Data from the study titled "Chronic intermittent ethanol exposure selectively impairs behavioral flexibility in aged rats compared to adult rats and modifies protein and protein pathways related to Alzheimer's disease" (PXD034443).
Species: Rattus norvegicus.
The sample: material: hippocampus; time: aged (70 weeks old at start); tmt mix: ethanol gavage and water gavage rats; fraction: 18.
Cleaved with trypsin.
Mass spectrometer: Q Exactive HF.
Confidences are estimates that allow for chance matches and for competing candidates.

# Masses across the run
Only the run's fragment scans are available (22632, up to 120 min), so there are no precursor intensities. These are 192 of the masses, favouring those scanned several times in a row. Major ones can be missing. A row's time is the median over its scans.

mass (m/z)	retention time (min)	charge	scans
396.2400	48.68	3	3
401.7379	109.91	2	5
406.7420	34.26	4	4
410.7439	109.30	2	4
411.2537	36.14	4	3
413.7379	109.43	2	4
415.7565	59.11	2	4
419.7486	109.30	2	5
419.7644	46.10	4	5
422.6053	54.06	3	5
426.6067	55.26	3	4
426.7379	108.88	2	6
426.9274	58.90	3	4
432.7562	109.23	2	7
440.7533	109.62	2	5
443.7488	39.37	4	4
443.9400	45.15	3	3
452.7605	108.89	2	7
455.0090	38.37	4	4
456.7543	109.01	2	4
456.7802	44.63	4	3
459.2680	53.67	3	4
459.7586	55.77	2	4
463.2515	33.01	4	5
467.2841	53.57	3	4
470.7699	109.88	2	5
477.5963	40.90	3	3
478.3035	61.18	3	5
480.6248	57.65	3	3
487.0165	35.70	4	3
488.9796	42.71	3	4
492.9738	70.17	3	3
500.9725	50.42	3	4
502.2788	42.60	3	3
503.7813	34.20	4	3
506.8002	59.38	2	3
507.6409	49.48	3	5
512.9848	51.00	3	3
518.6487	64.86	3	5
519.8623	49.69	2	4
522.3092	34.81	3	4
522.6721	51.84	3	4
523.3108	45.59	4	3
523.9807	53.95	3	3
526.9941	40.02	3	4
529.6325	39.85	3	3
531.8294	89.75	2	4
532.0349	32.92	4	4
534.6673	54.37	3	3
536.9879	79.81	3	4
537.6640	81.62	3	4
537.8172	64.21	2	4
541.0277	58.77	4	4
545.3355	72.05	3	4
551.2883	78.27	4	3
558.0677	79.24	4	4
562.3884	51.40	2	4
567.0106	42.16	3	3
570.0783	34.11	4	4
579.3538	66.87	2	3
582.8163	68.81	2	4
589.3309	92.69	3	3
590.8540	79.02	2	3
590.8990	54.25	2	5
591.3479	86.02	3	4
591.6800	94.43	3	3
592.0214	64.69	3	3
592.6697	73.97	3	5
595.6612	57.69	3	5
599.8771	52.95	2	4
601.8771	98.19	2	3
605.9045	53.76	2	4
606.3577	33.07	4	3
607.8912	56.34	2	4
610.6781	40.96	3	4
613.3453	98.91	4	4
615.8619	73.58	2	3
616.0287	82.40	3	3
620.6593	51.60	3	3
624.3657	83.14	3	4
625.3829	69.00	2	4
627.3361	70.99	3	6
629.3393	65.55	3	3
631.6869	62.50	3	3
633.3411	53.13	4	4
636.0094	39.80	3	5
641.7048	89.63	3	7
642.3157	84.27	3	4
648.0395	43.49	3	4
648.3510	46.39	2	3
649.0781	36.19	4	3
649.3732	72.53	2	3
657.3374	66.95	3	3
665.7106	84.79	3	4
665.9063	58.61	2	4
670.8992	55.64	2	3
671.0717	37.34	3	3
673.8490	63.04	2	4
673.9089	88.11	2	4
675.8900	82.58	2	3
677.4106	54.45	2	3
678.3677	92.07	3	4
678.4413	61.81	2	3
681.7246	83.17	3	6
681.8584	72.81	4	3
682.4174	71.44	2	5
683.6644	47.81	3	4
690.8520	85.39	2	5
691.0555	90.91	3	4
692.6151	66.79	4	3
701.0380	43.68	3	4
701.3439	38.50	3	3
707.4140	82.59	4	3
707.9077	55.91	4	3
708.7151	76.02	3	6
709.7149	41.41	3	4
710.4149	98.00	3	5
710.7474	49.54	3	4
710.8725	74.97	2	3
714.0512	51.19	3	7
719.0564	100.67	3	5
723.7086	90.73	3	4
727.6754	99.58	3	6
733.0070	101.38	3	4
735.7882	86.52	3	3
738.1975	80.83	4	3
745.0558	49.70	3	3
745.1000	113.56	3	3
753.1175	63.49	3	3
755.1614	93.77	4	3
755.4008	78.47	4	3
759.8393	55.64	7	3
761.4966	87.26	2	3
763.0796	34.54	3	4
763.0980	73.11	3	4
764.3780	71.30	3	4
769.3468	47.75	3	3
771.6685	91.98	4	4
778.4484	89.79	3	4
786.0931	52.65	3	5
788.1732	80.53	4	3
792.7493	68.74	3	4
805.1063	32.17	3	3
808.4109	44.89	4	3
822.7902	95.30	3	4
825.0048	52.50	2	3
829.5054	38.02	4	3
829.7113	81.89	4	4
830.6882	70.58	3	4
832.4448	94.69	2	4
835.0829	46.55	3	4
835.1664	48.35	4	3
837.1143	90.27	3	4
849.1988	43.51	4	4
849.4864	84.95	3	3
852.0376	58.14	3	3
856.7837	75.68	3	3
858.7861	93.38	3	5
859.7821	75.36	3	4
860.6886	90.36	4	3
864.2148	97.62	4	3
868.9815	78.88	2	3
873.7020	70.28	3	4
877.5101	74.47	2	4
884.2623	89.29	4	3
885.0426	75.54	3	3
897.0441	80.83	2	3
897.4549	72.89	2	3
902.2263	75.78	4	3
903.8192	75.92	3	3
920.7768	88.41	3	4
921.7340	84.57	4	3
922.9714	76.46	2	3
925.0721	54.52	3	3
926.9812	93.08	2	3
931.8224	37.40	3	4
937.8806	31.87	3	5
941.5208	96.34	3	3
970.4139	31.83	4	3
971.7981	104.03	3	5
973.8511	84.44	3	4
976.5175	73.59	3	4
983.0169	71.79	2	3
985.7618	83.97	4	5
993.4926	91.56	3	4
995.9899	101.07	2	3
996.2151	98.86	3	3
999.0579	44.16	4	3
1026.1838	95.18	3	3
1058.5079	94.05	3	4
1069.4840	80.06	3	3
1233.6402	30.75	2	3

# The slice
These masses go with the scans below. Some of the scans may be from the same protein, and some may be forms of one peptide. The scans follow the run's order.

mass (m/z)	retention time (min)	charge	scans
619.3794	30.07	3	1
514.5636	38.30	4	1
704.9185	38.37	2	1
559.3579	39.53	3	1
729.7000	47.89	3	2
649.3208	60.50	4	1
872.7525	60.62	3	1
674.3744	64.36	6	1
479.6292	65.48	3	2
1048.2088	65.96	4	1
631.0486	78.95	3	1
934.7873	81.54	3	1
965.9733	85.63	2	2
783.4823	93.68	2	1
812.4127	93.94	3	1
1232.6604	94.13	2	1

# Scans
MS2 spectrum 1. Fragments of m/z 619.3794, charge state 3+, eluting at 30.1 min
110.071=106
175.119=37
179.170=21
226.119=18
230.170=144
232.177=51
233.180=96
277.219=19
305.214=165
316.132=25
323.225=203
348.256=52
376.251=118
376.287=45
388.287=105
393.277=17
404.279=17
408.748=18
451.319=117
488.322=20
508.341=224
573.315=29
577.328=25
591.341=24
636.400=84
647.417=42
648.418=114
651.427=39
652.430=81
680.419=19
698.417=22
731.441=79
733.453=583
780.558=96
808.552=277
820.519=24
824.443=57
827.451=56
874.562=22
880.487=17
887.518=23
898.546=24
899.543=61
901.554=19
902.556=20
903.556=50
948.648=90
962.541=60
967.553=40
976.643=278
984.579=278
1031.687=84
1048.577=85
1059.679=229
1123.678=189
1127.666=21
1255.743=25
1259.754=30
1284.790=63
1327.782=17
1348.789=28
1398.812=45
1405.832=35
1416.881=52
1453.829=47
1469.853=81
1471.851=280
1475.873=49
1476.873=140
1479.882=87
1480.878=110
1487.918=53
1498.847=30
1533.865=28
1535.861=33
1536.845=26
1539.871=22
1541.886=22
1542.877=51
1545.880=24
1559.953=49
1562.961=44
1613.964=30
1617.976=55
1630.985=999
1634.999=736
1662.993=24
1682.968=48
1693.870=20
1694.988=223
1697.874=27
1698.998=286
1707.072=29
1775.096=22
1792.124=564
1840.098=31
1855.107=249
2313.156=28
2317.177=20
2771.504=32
Shortlist:
#1 [TMTpro]-AK[TMTpro]PAM[Oxidation]PQGK[TMTpro] (near certain, 99%)
Protein: a variant or close relative of ATP-citrate synthase (Acly, P16638)
Assigned peaks:
733.453,y4
984.579,y7-CH4SO
976.643,b4
808.552,b2
1059.679,b5-CH4SO
508.341,y2
1123.678,b5
305.214,whole tag
376.251,b1
451.319,y1
1480.878,y8
780.558,a2
948.648,a4
1048.577,y7
636.400,y3
1284.790,b7-CH4SO
348.256,a1
1416.881,y8-CH4SO
1348.789,b7
316.132,internal PAM[Oxidation]
880.487,y5

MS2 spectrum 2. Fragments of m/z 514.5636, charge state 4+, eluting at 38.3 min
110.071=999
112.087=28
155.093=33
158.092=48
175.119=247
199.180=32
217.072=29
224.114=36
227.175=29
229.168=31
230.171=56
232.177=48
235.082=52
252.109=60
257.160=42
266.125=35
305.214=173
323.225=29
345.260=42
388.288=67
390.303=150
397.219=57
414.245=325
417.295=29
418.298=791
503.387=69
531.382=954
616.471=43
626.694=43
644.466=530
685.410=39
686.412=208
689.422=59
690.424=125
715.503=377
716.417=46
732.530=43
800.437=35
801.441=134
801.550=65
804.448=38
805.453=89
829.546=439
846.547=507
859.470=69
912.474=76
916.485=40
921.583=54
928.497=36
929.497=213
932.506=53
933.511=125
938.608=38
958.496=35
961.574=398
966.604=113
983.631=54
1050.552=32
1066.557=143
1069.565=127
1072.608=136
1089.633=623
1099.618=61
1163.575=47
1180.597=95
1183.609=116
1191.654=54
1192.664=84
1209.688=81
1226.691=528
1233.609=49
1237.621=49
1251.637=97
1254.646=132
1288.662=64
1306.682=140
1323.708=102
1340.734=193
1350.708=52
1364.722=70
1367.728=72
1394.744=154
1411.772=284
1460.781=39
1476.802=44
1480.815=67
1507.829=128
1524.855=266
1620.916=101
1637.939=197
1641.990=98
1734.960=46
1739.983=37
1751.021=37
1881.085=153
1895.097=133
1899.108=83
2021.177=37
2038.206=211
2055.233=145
Shortlist:
#1 [TMTpro]-LILANHQDK[TMTpro]PAAR (near certain, 99%)
Protein: ADP-ribosylation factor like GTPase 15 (Arl15, A0ABK0LJG8)
Assigned peaks:
110.071,imm. H
531.382,b2
418.298,b1
1089.633,y7
644.466,b3
1226.691,y8
846.547,y5
829.546,b5
961.574,y6
715.503,b4
414.245,y4
1411.772,y10
1524.855,y11
175.119,y1
1637.939,y12
1340.734,y9
305.214,whole tag
1394.744,y10-NH3
390.303,a1
2055.233,parent
1072.608,y7-NH3
1507.829,y11-NH3
966.604,b6
1323.708,y9-NH3
1620.916,y12-NH3
1641.990,b9
1192.664,b8-NH3
1209.688,b8
503.387,a2
801.550,a5
252.109,internal NH
397.219,y4-NH3
158.092,y1-NH3
616.471,a3
938.608,a6
224.114,internal NH-CO
266.125,internal HQ
199.180,internal IL-CO
227.175,internal IL
112.087,imm. R-NH3

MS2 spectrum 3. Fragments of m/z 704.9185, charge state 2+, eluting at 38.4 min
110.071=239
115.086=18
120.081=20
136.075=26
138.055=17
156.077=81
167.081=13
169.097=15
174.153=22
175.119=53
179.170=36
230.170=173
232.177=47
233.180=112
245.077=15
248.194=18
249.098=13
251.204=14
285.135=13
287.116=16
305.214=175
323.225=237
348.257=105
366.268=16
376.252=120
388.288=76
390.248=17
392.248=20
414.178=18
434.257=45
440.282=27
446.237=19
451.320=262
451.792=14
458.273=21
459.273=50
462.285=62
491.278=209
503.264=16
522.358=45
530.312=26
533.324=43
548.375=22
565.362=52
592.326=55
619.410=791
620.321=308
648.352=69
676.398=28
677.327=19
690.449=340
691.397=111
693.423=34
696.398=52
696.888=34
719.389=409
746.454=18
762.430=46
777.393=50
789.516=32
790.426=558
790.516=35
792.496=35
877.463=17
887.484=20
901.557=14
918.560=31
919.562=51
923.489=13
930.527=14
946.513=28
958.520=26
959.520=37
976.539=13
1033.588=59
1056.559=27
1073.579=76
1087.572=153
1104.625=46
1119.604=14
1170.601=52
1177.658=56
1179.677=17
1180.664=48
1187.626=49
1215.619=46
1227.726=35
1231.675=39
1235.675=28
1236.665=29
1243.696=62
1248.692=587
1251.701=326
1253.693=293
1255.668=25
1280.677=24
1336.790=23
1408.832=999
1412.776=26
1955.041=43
Shortlist:
#1 [TMTpro]-ADEVAPAK[TMTpro] (near certain, 99%)
Protein: ATP-citrate synthase (Acly, P16638)
Assigned peaks:
1408.832,parent
619.410,y3
790.426,b5
719.389,b4
690.449,y4
620.321,b3
451.320,y1
491.278,b2
305.214,whole tag
376.252,b1
691.397,a4
348.257,a1
1033.588,y7
592.326,a3
696.398,parent-NH3++
762.430,a5
522.358,y2
789.516,y5
918.560,y6
958.520,b7
887.484,b6
930.527,a7

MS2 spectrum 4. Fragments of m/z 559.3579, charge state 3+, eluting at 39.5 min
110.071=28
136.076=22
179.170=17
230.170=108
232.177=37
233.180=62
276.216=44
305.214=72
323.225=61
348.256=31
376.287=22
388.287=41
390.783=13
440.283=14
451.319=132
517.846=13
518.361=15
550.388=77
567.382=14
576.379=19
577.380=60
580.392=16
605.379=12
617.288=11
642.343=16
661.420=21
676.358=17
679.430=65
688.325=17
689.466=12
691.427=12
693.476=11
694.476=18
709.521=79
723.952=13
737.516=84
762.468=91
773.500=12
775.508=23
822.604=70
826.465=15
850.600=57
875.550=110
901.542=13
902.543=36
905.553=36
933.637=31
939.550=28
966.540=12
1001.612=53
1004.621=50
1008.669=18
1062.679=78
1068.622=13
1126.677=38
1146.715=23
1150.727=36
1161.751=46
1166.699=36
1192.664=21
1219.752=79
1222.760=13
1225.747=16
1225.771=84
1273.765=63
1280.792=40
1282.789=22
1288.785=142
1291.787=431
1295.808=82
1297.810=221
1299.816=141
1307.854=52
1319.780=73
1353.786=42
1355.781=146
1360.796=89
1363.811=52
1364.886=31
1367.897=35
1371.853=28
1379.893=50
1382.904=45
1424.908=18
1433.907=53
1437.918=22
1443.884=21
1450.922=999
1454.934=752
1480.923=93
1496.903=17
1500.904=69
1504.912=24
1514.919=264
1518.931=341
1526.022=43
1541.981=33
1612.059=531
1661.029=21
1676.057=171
Shortlist: none found

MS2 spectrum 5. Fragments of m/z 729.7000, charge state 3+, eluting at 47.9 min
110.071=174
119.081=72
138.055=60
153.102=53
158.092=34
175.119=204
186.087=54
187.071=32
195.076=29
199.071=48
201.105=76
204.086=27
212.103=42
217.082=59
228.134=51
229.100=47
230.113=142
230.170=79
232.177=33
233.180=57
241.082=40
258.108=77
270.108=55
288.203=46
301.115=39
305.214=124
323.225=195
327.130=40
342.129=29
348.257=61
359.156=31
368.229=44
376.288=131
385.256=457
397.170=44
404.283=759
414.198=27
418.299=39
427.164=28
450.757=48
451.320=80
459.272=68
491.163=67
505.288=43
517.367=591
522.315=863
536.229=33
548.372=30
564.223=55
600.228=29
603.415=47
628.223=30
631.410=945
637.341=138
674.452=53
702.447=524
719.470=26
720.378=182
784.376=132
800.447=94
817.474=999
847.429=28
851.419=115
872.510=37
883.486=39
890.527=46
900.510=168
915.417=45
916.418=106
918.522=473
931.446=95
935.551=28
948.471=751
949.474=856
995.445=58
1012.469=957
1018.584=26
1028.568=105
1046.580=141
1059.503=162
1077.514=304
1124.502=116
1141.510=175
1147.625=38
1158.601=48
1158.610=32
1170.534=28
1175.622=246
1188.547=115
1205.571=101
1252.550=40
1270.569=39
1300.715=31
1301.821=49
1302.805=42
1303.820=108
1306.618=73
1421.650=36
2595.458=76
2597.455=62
Shortlist:
#1 [TMTpro]-VLNADTQEPMM[Oxidation]DHPLR (near certain, 98%)
Protein: Amyloid-beta A4 precursor protein-binding family A member 1 (Apba1, O35430)
Assigned peaks:
817.474,b5
1012.469,y8
631.410,b3
522.315,y4
949.474,y8-CH4SO iso1
404.283,b1
948.471,y8-CH4SO
517.367,b2
702.447,b4
918.522,b6
385.256,y3
1077.514,y9-CH4SO
1175.622,b8
175.119,y1
720.378,y6-CH4SO
1141.510,y9
110.071,imm. H
900.510,b6-H2O
230.113,internal TQ
1046.580,b7
637.341,y5
784.376,y6
376.288,a1
305.214,whole tag
851.419,y7-CH4SO
1028.568,b7-H2O
1205.571,y10-CH4SO
800.447,b5-NH3
258.108,internal QE
201.105,internal PM-CO
1306.618,y11-CH4SO
491.163,internal PMM[Oxidation]D
217.082,internal DT
995.445,y8-NH3
186.087,internal NA
674.452,a4
228.134,internal LN
199.071,internal DT-H2O
1158.601,b8-NH3
229.100,internal PM
603.415,a3
890.527,a6
288.203,y2
915.417,y7
368.229,y3-NH3
505.288,y4-NH3
212.103,internal TQ-H2O
1252.550,y10-NH3
301.115,internal NAD
1147.625,a8
1421.650,y12-CH4SO
158.092,y1-NH3
187.071,internal AD
359.156,internal TQE
628.223,internal PMM[Oxidation]DH
414.198,internal LNAD
1018.584,a7

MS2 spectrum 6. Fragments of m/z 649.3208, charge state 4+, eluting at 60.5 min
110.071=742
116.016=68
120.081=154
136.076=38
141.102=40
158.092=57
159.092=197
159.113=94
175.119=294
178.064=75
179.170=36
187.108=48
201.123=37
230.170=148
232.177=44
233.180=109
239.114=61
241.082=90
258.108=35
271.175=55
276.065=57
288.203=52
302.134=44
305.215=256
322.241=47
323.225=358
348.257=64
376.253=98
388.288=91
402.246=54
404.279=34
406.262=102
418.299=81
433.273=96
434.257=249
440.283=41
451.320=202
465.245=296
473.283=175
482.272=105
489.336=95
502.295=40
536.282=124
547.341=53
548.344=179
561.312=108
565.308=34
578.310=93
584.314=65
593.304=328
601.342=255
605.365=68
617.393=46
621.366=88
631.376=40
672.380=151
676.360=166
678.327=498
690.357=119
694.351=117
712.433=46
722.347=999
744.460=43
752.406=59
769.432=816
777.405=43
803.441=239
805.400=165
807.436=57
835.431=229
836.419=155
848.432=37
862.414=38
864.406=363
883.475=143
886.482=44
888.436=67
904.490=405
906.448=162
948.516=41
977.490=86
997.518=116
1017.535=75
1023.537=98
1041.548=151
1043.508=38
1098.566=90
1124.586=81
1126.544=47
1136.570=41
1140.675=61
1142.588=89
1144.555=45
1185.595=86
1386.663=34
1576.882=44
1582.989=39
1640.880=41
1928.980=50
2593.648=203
Shortlist:
#1 [TMTpro]-C[Carbamidomethyl]QEILSVDC[Carbamidomethyl]STNNPAQANLR (near certain, 99%)
Protein: Clusterin (Clu, P05371)
Assigned peaks:
722.347,b3
769.432,y7
593.304,b2
465.245,b1
175.119,y1
305.215,whole tag
601.342,y5
835.431,b4
473.283,y4
672.380,y6
883.475,y8
694.351,a3
997.518,y9
1098.566,y10
1185.595,y11
1017.535,b6-H2O
584.314,y5-NH3
752.406,y7-NH3
158.092,y1-NH3
807.436,a4
271.175,y2-NH3
402.246,y3
288.203,y2
302.134,internal SVD
948.516,b5
565.308,a2

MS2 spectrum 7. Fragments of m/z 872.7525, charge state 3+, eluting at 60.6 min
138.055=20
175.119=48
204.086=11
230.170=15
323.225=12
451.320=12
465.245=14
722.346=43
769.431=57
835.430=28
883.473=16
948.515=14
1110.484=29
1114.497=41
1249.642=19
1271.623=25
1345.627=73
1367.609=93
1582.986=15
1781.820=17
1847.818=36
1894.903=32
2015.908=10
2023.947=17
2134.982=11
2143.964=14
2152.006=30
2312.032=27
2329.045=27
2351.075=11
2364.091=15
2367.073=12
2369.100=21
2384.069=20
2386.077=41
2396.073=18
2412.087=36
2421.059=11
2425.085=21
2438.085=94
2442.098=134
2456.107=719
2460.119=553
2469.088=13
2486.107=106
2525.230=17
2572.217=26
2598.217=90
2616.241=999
Against scan 6, the neutral mass is about 21.98 Da heavier. The peaks in common include scan 6's b1, b3, b4, b5, y1, y7 and y8.
Shortlist:
#1 [TMTpro]-C[Carbamidomethyl]QEILSVDC[Carbamidomethyl]STNNPAQANLR with a sodium ion in place of a proton (+21.982 Da) (unlocalised) (very likely, 90%)
Protein: Clusterin (Clu, P05371)
Assigned peaks:
2616.241,parent
1345.627,y12
769.431,y7
175.119,y1
722.346,b3
1847.818,b13
1894.903,y17
2152.006,y19
835.430,b4
2312.032,b18-NH3
2329.045,b18
1271.623,b8
2425.085,b19-NH3
2023.947,y18
1781.820,y16
883.473,y8
948.515,b5
465.245,b1
2143.964,b16
2134.982,y19-NH3
2015.908,b15

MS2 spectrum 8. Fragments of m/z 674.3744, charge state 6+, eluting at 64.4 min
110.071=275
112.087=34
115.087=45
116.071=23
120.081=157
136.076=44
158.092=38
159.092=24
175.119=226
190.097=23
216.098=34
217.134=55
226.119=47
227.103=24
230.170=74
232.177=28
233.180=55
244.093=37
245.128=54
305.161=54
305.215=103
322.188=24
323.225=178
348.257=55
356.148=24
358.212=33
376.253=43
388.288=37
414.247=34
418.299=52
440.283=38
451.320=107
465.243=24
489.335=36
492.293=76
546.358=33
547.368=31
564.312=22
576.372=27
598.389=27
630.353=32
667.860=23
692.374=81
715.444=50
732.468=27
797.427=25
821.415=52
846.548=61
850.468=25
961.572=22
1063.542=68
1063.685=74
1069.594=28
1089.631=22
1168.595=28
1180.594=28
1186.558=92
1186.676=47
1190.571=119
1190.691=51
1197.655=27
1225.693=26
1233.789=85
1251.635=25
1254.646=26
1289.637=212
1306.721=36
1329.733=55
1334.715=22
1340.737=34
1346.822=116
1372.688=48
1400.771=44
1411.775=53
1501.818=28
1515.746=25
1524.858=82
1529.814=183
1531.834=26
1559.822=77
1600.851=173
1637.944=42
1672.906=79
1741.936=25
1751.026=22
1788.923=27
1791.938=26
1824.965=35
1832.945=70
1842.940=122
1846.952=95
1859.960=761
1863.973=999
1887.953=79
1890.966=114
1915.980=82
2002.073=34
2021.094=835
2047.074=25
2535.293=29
Relative to scan 2, the neutral mass is about 1985.98 Da heavier. Recurring here: scan 2's y4, y5, y6, y7, y9, y10, y11 and y12.
Shortlist:
#1 [TMTpro]-NELHSALQHPQLC[Carbamidomethyl]TLPFLILANHQDK[TMTpro]PAAR (near certain, 99%)
Protein: ADP-ribosylation factor like GTPase 15 (Arl15, A0ABK0LJG8)
Assigned peaks:
110.071,imm. H
175.119,y1
120.081,imm. F
305.215,whole tag
1915.980,b14-H2O
1524.858,y11
1672.906,b12
1559.822,b11
1832.945,b13
846.548,y5
1411.775,y10
1637.944,y12
158.092,y1-NH3
1306.721,b20-H2O++
112.087,imm. R-NH3
1340.737,y9
414.247,y4
1069.594,b7
1197.655,b8
1531.834,a11
2047.074,b15
667.860,b9++
1334.715,b9
1751.026,y13
564.312,y27^6
1089.631,y7
961.572,y6

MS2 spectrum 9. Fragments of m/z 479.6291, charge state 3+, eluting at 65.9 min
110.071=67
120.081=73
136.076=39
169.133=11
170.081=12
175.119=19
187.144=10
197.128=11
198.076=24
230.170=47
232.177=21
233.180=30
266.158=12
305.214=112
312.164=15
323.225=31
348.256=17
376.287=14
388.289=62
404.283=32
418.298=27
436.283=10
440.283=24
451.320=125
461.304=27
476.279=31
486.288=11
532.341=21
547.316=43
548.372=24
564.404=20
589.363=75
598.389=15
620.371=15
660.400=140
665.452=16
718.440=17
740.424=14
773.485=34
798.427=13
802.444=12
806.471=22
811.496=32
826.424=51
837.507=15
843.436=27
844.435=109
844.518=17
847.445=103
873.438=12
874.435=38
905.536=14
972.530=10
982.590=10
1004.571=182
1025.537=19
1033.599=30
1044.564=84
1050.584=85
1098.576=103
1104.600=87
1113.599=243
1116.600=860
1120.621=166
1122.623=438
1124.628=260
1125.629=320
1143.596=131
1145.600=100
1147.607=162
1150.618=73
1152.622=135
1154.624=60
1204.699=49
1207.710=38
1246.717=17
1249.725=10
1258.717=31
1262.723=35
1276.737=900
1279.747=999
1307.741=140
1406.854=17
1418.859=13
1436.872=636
Shortlist:
#1 [TMTpro]-VLGGPGSGGK[TMTpro] (likely, 80%)
Protein: Zinc finger, SWIM-type containing 8 (Zswim8, A0A8I6B124), if the peptide is right
Assigned peaks:
1436.872,parent
451.320,y1
305.214,whole tag
404.283,b1
1033.599,y9
806.471,y6
376.287,a1

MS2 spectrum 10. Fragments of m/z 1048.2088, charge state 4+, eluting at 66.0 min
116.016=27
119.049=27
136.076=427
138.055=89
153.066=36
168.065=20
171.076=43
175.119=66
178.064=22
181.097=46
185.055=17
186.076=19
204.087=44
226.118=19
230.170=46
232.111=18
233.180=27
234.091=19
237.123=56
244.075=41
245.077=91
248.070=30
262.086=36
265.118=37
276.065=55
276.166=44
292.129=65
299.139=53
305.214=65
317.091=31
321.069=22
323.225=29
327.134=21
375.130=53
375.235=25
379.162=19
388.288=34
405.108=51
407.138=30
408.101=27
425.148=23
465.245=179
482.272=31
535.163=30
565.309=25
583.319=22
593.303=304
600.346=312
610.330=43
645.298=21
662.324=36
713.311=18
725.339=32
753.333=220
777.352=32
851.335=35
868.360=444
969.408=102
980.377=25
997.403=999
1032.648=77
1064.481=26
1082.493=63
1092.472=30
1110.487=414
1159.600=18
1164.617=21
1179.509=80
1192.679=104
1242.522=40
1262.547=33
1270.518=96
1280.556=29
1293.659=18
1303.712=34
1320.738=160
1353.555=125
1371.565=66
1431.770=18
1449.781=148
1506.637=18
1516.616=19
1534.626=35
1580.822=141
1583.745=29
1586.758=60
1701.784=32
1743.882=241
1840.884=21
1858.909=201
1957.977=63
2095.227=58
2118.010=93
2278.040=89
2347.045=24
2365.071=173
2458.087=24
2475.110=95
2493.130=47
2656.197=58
Shortlist:
#1 [TMTpro]-C[Carbamidomethyl]QC[Carbamidomethyl]DELC[Carbamidomethyl]TYYQSC[Carbamidomethyl]C[Carbamidomethyl]VDYMEQC[Carbamidomethyl]K[TMTpro]PQVTR (near certain, 99%)
Protein: Aa1018 (Vtn, Q7TQ11)
Assigned peaks:
997.403,b5
868.360,b4
136.076,imm. Y
1110.487,b6
600.346,y5
593.303,b2
1743.882,y11
753.333,b3
1858.909,y12
465.245,b1
2365.071,y16
1320.738,y8
1449.781,y9
1580.822,y10
1353.555,b8-H2O
1192.679,y7
969.408,a5
1270.518,b7
2475.110,y17-H2O
2118.010,y14
245.077,internal DE
2278.040,y15
1032.648,y6
1371.565,b8
175.119,y1
292.129,internal YQ
305.214,whole tag
1957.977,y13
1082.493,a6
2656.197,y18
237.123,internal TY-CO
276.065,internal C[Carbamidomethyl]D
299.139,internal YY-CO
375.130,internal C[Carbamidomethyl]VD
405.108,internal C[Carbamidomethyl]DE
2493.130,y17
276.166,y2
244.075,internal C[Carbamidomethyl]T-H2O
1242.522,y26+++
265.118,internal TY
262.086,internal C[Carbamidomethyl]T
851.335,b4-NH3
1534.626,b9
1303.712,y8-NH3
725.339,a3
248.070,internal SC[Carbamidomethyl]
1092.472,b6-H2O
407.138,internal C[Carbamidomethyl]TY-H2O
535.163,internal C[Carbamidomethyl]C[Carbamidomethyl]VD
408.101,internal SC[Carbamidomethyl]C[Carbamidomethyl]
375.235,y3
565.309,a2
980.377,b5-NH3
2347.045,y16-H2O
425.148,internal C[Carbamidomethyl]TY
321.069,internal C[Carbamidomethyl]C[Carbamidomethyl]
583.319,y5-NH3
1840.884,y12-H2O
327.134,internal YY
226.118,internal PQ
379.162,internal YQS
1516.616,b9-H2O
234.091,internal C[Carbamidomethyl]T-CO
1506.637,a9
1431.770,y9-H2O

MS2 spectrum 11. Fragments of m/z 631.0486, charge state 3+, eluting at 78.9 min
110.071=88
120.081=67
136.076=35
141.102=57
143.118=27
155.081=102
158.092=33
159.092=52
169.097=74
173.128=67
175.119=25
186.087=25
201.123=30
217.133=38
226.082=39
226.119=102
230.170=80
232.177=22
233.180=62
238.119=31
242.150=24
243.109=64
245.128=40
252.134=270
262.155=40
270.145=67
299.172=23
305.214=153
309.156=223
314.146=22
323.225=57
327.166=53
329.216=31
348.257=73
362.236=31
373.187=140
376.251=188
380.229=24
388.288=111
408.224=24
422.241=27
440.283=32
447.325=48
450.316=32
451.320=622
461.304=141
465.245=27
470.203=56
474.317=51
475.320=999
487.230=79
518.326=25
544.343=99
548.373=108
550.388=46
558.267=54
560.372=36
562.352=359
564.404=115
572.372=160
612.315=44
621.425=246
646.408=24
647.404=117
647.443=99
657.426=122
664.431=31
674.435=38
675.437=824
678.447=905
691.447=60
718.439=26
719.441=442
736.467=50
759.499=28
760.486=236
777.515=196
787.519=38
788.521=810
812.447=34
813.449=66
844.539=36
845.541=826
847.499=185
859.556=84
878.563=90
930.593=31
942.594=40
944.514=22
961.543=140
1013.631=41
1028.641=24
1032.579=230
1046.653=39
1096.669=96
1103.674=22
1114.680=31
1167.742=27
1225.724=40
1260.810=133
Shortlist: no confident match

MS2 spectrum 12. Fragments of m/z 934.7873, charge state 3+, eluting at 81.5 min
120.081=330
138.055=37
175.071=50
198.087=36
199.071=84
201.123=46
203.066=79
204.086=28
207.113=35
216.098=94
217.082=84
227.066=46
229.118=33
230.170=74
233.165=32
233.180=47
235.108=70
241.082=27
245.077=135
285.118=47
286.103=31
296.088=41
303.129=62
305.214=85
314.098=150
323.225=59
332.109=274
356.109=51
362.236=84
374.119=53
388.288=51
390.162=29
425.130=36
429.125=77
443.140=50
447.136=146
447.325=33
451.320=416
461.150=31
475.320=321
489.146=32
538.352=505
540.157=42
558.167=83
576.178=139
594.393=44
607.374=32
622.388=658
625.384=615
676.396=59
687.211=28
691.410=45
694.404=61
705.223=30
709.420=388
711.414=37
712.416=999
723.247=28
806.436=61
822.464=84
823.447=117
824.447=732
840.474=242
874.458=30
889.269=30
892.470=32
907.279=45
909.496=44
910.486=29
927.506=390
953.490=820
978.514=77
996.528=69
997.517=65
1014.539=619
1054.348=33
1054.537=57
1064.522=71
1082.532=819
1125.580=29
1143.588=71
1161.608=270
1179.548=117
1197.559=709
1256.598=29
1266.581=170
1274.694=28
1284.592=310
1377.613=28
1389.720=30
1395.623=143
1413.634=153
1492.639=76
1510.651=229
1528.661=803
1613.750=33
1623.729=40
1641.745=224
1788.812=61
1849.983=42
Shortlist:
#1 [TMTpro]-GLFSDEEDSEDLFSSQSSSK[TMTpro] (near certain, 99%)
Protein: WASH complex subunit 2 (Washc2, Q80X08)
Assigned peaks:
712.416,y4
953.490,b6
1082.532,b7
1528.661,b11
824.447,b5
1197.559,b8
622.388,b3
1014.539,y7
625.384,y3
538.352,y2
451.320,y1
927.506,y6
709.420,b4
120.081,imm. F
475.320,b2
1284.592,b9
332.109,internal SDE
1161.608,y8
840.474,y5
1510.651,b11-H2O
1641.745,b12
1266.581,b9-H2O
1413.634,b10
314.098,internal SDE-H2O
447.136,internal DSED
1395.623,b10-H2O
245.077,internal DE
823.447,y5-NH3
1179.548,b8-H2O
216.098,internal SQ
305.214,whole tag
199.071,internal SE-H2O
362.236,b1
822.464,y5-H2O
217.082,internal SE
203.066,internal SD
1064.522,b7-H2O
1143.588,y8-H2O
235.108,internal FS
996.528,y7-H2O
997.517,y7-NH3
303.129,internal SSQ
806.436,b5-H2O
694.404,y4-H2O
1788.812,b13
1054.537,a7
374.119,internal DEE
356.109,internal DEE-H2O
175.071,internal SS
285.118,internal SSQ-H2O
201.123,internal DL-CO
227.066,internal DE-H2O
691.410,b4-H2O
909.496,y6-H2O
594.393,a3
1623.729,b12-H2O
198.087,internal SQ-H2O
207.113,internal FS-CO
447.325,a2
229.118,internal DL
1613.750,a12
607.374,y3-H2O
489.146,internal DEED
461.150,internal SDEE
1389.720,y10
1256.598,a9
390.162,internal SSQS
910.486,y6-NH3
1274.694,y9

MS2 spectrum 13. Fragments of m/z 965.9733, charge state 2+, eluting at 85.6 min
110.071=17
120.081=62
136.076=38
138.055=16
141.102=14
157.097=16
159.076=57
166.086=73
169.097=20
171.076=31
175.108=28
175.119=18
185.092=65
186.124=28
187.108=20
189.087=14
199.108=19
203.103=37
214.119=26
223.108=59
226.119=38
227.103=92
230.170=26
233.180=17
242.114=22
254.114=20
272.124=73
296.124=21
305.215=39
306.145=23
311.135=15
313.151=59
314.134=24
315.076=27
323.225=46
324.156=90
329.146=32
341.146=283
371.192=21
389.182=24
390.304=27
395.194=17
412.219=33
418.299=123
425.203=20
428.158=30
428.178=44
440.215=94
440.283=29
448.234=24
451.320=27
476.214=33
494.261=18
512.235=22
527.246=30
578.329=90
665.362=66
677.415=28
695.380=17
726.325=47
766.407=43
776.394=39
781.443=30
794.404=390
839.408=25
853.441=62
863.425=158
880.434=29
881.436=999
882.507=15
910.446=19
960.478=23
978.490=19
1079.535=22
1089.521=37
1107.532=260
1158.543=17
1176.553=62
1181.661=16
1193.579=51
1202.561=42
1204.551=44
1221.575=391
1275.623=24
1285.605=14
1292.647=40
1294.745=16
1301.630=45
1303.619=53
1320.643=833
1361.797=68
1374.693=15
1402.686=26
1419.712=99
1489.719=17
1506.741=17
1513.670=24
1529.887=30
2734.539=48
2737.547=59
Shortlist:
#1 [TMTpro]-LC[Carbamidomethyl]SESPENVVSTTGF (near certain, 99%)
Protein: ADP-ribosylation factor like GTPase 15 (Arl15, A0ABK0LJG8)
Assigned peaks:
881.436,b5
1320.643,b9
1221.575,b8
794.404,b4
341.146,internal PEN
1107.532,b7
863.425,b5-H2O
418.299,b1
1419.712,b10
440.215,internal PENV
227.103,internal PE
578.329,b2
324.156,y3
166.086,y1
665.362,b3
185.092,internal SP
853.441,a5
120.081,imm. F
223.108,y2
159.076,internal TG
1303.619,b9-NH3
1193.579,a8
1204.551,b8-NH3
428.178,internal SPEN
766.407,a4
1292.647,a9
776.394,b4-H2O
305.215,whole tag
203.103,internal TT
1089.521,b7-H2O
171.076,internal ST-H2O
186.124,internal NV-CO
175.108,internal TT-CO
390.304,a1
1402.686,b10-NH3
214.119,internal NV
314.134,internal ESP
960.478,b6-H2O
306.145,y3-H2O
1079.535,a7
512.235,y5
296.124,internal ESP-H2O
187.108,internal VS
169.097,internal VS-H2O
425.203,y4
199.108,internal PE-CO
978.490,b6
1489.719,b11-NH3
1506.741,b11
157.097,internal SP-CO
189.087,internal ST

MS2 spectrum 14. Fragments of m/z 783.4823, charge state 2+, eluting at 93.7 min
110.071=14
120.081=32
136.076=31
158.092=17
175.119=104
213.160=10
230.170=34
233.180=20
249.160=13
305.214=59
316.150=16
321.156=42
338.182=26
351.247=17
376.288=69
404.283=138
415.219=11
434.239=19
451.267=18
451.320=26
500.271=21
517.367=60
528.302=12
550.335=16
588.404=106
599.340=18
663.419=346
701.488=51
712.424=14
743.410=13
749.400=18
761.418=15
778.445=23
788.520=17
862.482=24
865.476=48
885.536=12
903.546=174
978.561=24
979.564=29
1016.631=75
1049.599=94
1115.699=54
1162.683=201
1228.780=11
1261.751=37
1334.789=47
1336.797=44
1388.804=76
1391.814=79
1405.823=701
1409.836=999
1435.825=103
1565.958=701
Shortlist:
#1 [TMTpro]-VLAISDLVIYR (near certain, 99%)
Protein: Zinc finger FYVE domain-containing protein 1 (Zfyve1, D4A3T4)
Assigned peaks:
1565.958,parent
663.419,y5
1162.683,y10
903.546,b6
404.283,b1
588.404,b3
175.119,y1
1049.599,y9
1016.631,b7
376.288,a1
517.367,b2
305.214,whole tag
1115.699,b8
701.488,b4
865.476,y7
321.156,y2-NH3
136.076,imm. Y
979.564,y8 iso1
338.182,y2
978.561,y8
778.445,y6
434.239,y3-NH3
451.267,y3
788.520,b5
158.092,y1-NH3
550.335,y4
316.150,internal ISD
761.418,y6-NH3
885.536,b6-H2O
415.219,internal SDLV
1228.780,b9

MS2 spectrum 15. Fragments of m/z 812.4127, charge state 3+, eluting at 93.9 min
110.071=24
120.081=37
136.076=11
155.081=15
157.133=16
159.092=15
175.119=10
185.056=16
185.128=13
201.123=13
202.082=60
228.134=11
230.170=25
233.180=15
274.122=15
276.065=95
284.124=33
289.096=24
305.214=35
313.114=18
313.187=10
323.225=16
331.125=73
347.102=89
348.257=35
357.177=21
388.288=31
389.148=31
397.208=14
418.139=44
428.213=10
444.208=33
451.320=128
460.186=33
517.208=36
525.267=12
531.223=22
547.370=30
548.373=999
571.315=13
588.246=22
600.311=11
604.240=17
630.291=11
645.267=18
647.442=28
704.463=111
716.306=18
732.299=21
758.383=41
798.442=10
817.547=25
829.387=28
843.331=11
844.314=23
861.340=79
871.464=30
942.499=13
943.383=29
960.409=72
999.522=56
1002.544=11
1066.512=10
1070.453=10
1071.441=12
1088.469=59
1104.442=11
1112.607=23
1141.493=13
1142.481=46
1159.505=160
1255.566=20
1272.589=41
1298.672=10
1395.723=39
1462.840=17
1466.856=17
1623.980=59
Shortlist:
#1 NSEIC[Carbamidomethyl]QEVQAIC[Carbamidomethyl]DALGVPK[TMTpro] (near certain, 99%)
Protein: Family with sequence similarity 98, member B (Fam98b, D4AE02)
Assigned peaks:
548.373,y2
1159.505,b10
451.320,y1
704.463,y4
276.065,internal C[Carbamidomethyl]D
347.102,internal C[Carbamidomethyl]DA
861.340,b7
331.125,b3
960.409,b8
202.082,b2
1088.469,b9
1142.481,b10-NH3
418.139,internal C[Carbamidomethyl]QE
1272.589,b11
517.208,internal C[Carbamidomethyl]QEV
305.214,whole tag
460.186,internal AIC[Carbamidomethyl]D
444.208,b4
389.148,internal IC[Carbamidomethyl]D
943.383,b8-NH3
647.442,y3
817.547,y5
289.096,internal C[Carbamidomethyl]Q
844.314,b7-NH3
531.223,internal EIC[Carbamidomethyl]Q
357.177,internal QEV
732.299,b6
1255.566,b11-NH3
313.114,b3-H2O
604.240,b5
185.056,b2-NH3
157.133,internal AI-CO
274.122,internal IC[Carbamidomethyl]
1141.493,b10-H2O
185.128,internal AI
1071.441,b9-NH3
228.134,internal VQ
843.331,b7-H2O
1070.453,b9-H2O
428.213,internal EVQA
313.187,internal QAI

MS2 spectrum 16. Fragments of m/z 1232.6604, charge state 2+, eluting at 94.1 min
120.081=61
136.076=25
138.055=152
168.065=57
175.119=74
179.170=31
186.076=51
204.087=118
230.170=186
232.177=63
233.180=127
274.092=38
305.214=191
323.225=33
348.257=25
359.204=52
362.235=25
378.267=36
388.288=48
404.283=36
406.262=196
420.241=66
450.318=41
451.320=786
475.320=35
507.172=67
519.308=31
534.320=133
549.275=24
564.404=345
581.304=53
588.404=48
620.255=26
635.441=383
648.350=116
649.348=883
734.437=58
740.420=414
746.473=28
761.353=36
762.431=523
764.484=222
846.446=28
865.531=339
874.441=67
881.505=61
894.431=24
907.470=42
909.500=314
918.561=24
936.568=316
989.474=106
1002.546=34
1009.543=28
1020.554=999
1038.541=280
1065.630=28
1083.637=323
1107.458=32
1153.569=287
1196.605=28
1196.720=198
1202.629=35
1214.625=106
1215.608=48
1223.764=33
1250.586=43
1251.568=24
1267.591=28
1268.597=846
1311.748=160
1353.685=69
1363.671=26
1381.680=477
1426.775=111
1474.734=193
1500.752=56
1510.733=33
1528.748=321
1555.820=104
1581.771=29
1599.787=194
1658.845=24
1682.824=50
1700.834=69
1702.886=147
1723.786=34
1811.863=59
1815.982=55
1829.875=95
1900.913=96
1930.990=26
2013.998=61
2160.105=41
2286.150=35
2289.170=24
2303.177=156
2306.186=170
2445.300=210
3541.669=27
Shortlist:
#1 [TMTpro]-TQDIFEDDIFATEAIK[TMTpro] (near certain, 99%)
Protein: WASH complex subunit 2 (Washc2, Q80X08)
Assigned peaks:
649.348,b3
1268.597,b8
451.320,y1
762.431,b4
1381.680,b9
635.441,y3
564.404,y2
865.531,y5
1083.637,y7
1528.748,b10
936.568,y6
909.500,b5
1153.569,b7
1038.541,b6
764.484,y4
1196.720,y8
406.262,b1
1599.787,b11
305.214,whole tag
1311.748,y9
1702.886,y12
534.320,b2
1426.775,y10
1555.820,y11
1900.913,b14
1829.875,b13
1353.685,a9
1700.834,b12
507.172,internal FEDD
2013.998,b15
120.081,imm. F
881.505,a5
1811.863,b13-H2O
734.437,a4
1500.752,a10
1815.982,y13
1682.824,b12-H2O
1250.586,b8-H2O
378.267,a1
1510.733,b10-H2O
1581.771,b11-H2O
1065.630,y7-H2O
746.473,y4-H2O
1363.671,b9-H2O
1930.990,y14
918.561,y6-H2O
1251.568,b8-NH3

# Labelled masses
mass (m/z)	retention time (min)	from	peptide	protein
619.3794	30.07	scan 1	[TMTpro]-AK[TMTpro]PAM[Oxidation]PQGK[TMTpro]	a variant or close relative of Acly
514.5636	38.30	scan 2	[TMTpro]-LILANHQDK[TMTpro]PAAR	Arl15
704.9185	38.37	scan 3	[TMTpro]-ADEVAPAK[TMTpro]	Acly
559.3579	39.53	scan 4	unknown	-
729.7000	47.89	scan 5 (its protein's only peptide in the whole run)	[TMTpro]-VLNADTQEPMM[Oxidation]DHPLR	Apba1 (rests on one peptide)
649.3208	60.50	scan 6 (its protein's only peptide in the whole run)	[TMTpro]-C[Carbamidomethyl]QEILSVDC[Carbamidomethyl]STNNPAQANLR	Clu (rests on one peptide)
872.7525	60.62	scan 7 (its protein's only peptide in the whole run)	[TMTpro]-C[Carbamidomethyl]QEILSVDC[Carbamidomethyl]STNNPAQANLR plus a sodium ion in place of a proton (+21.982 Da), site not determined	Clu (rests on one peptide)
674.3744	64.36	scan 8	[TMTpro]-NELHSALQHPQLC[Carbamidomethyl]TLPFLILANHQDK[TMTpro]PAAR	Arl15
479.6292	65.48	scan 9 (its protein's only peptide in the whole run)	[TMTpro]-VLGGPGSGGK[TMTpro] (uncertain)	Zswim8, if the peptide is right (rests on one peptide)
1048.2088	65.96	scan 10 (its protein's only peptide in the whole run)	[TMTpro]-C[Carbamidomethyl]QC[Carbamidomethyl]DELC[Carbamidomethyl]TYYQSC[Carbamidomethyl]C[Carbamidomethyl]VDYMEQC[Carbamidomethyl]K[TMTpro]PQVTR	Vtn (rests on one peptide)
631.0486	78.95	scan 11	unknown	-
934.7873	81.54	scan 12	[TMTpro]-GLFSDEEDSEDLFSSQSSSK[TMTpro]	Washc2
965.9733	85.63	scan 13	[TMTpro]-LC[Carbamidomethyl]SESPENVVSTTGF	Arl15
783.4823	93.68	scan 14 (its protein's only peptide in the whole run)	[TMTpro]-VLAISDLVIYR	Zfyve1 (rests on one peptide)
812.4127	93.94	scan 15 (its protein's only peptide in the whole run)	NSEIC[Carbamidomethyl]QEVQAIC[Carbamidomethyl]DALGVPK[TMTpro]	Fam98b (rests on one peptide)
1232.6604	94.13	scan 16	[TMTpro]-TQDIFEDDIFATEAIK[TMTpro]	Washc2

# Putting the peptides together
- Scans 1 and 3: 2 peptides of ATP-citrate synthase (Acly, P16638) or of its close relatives.
- Scans 2, 8 and 13: 3 peptides of ADP-ribosylation factor like GTPase 15 (Arl15, A0ABK0LJG8). These scans cover residues 105-119 and 174-203 of its 257 residues.
- Scans 12 and 16: 2 peptides of WASH complex subunit 2 (Washc2, Q80X08). These scans cover residues 528-547 and 1217-1232 of its 1328 residues.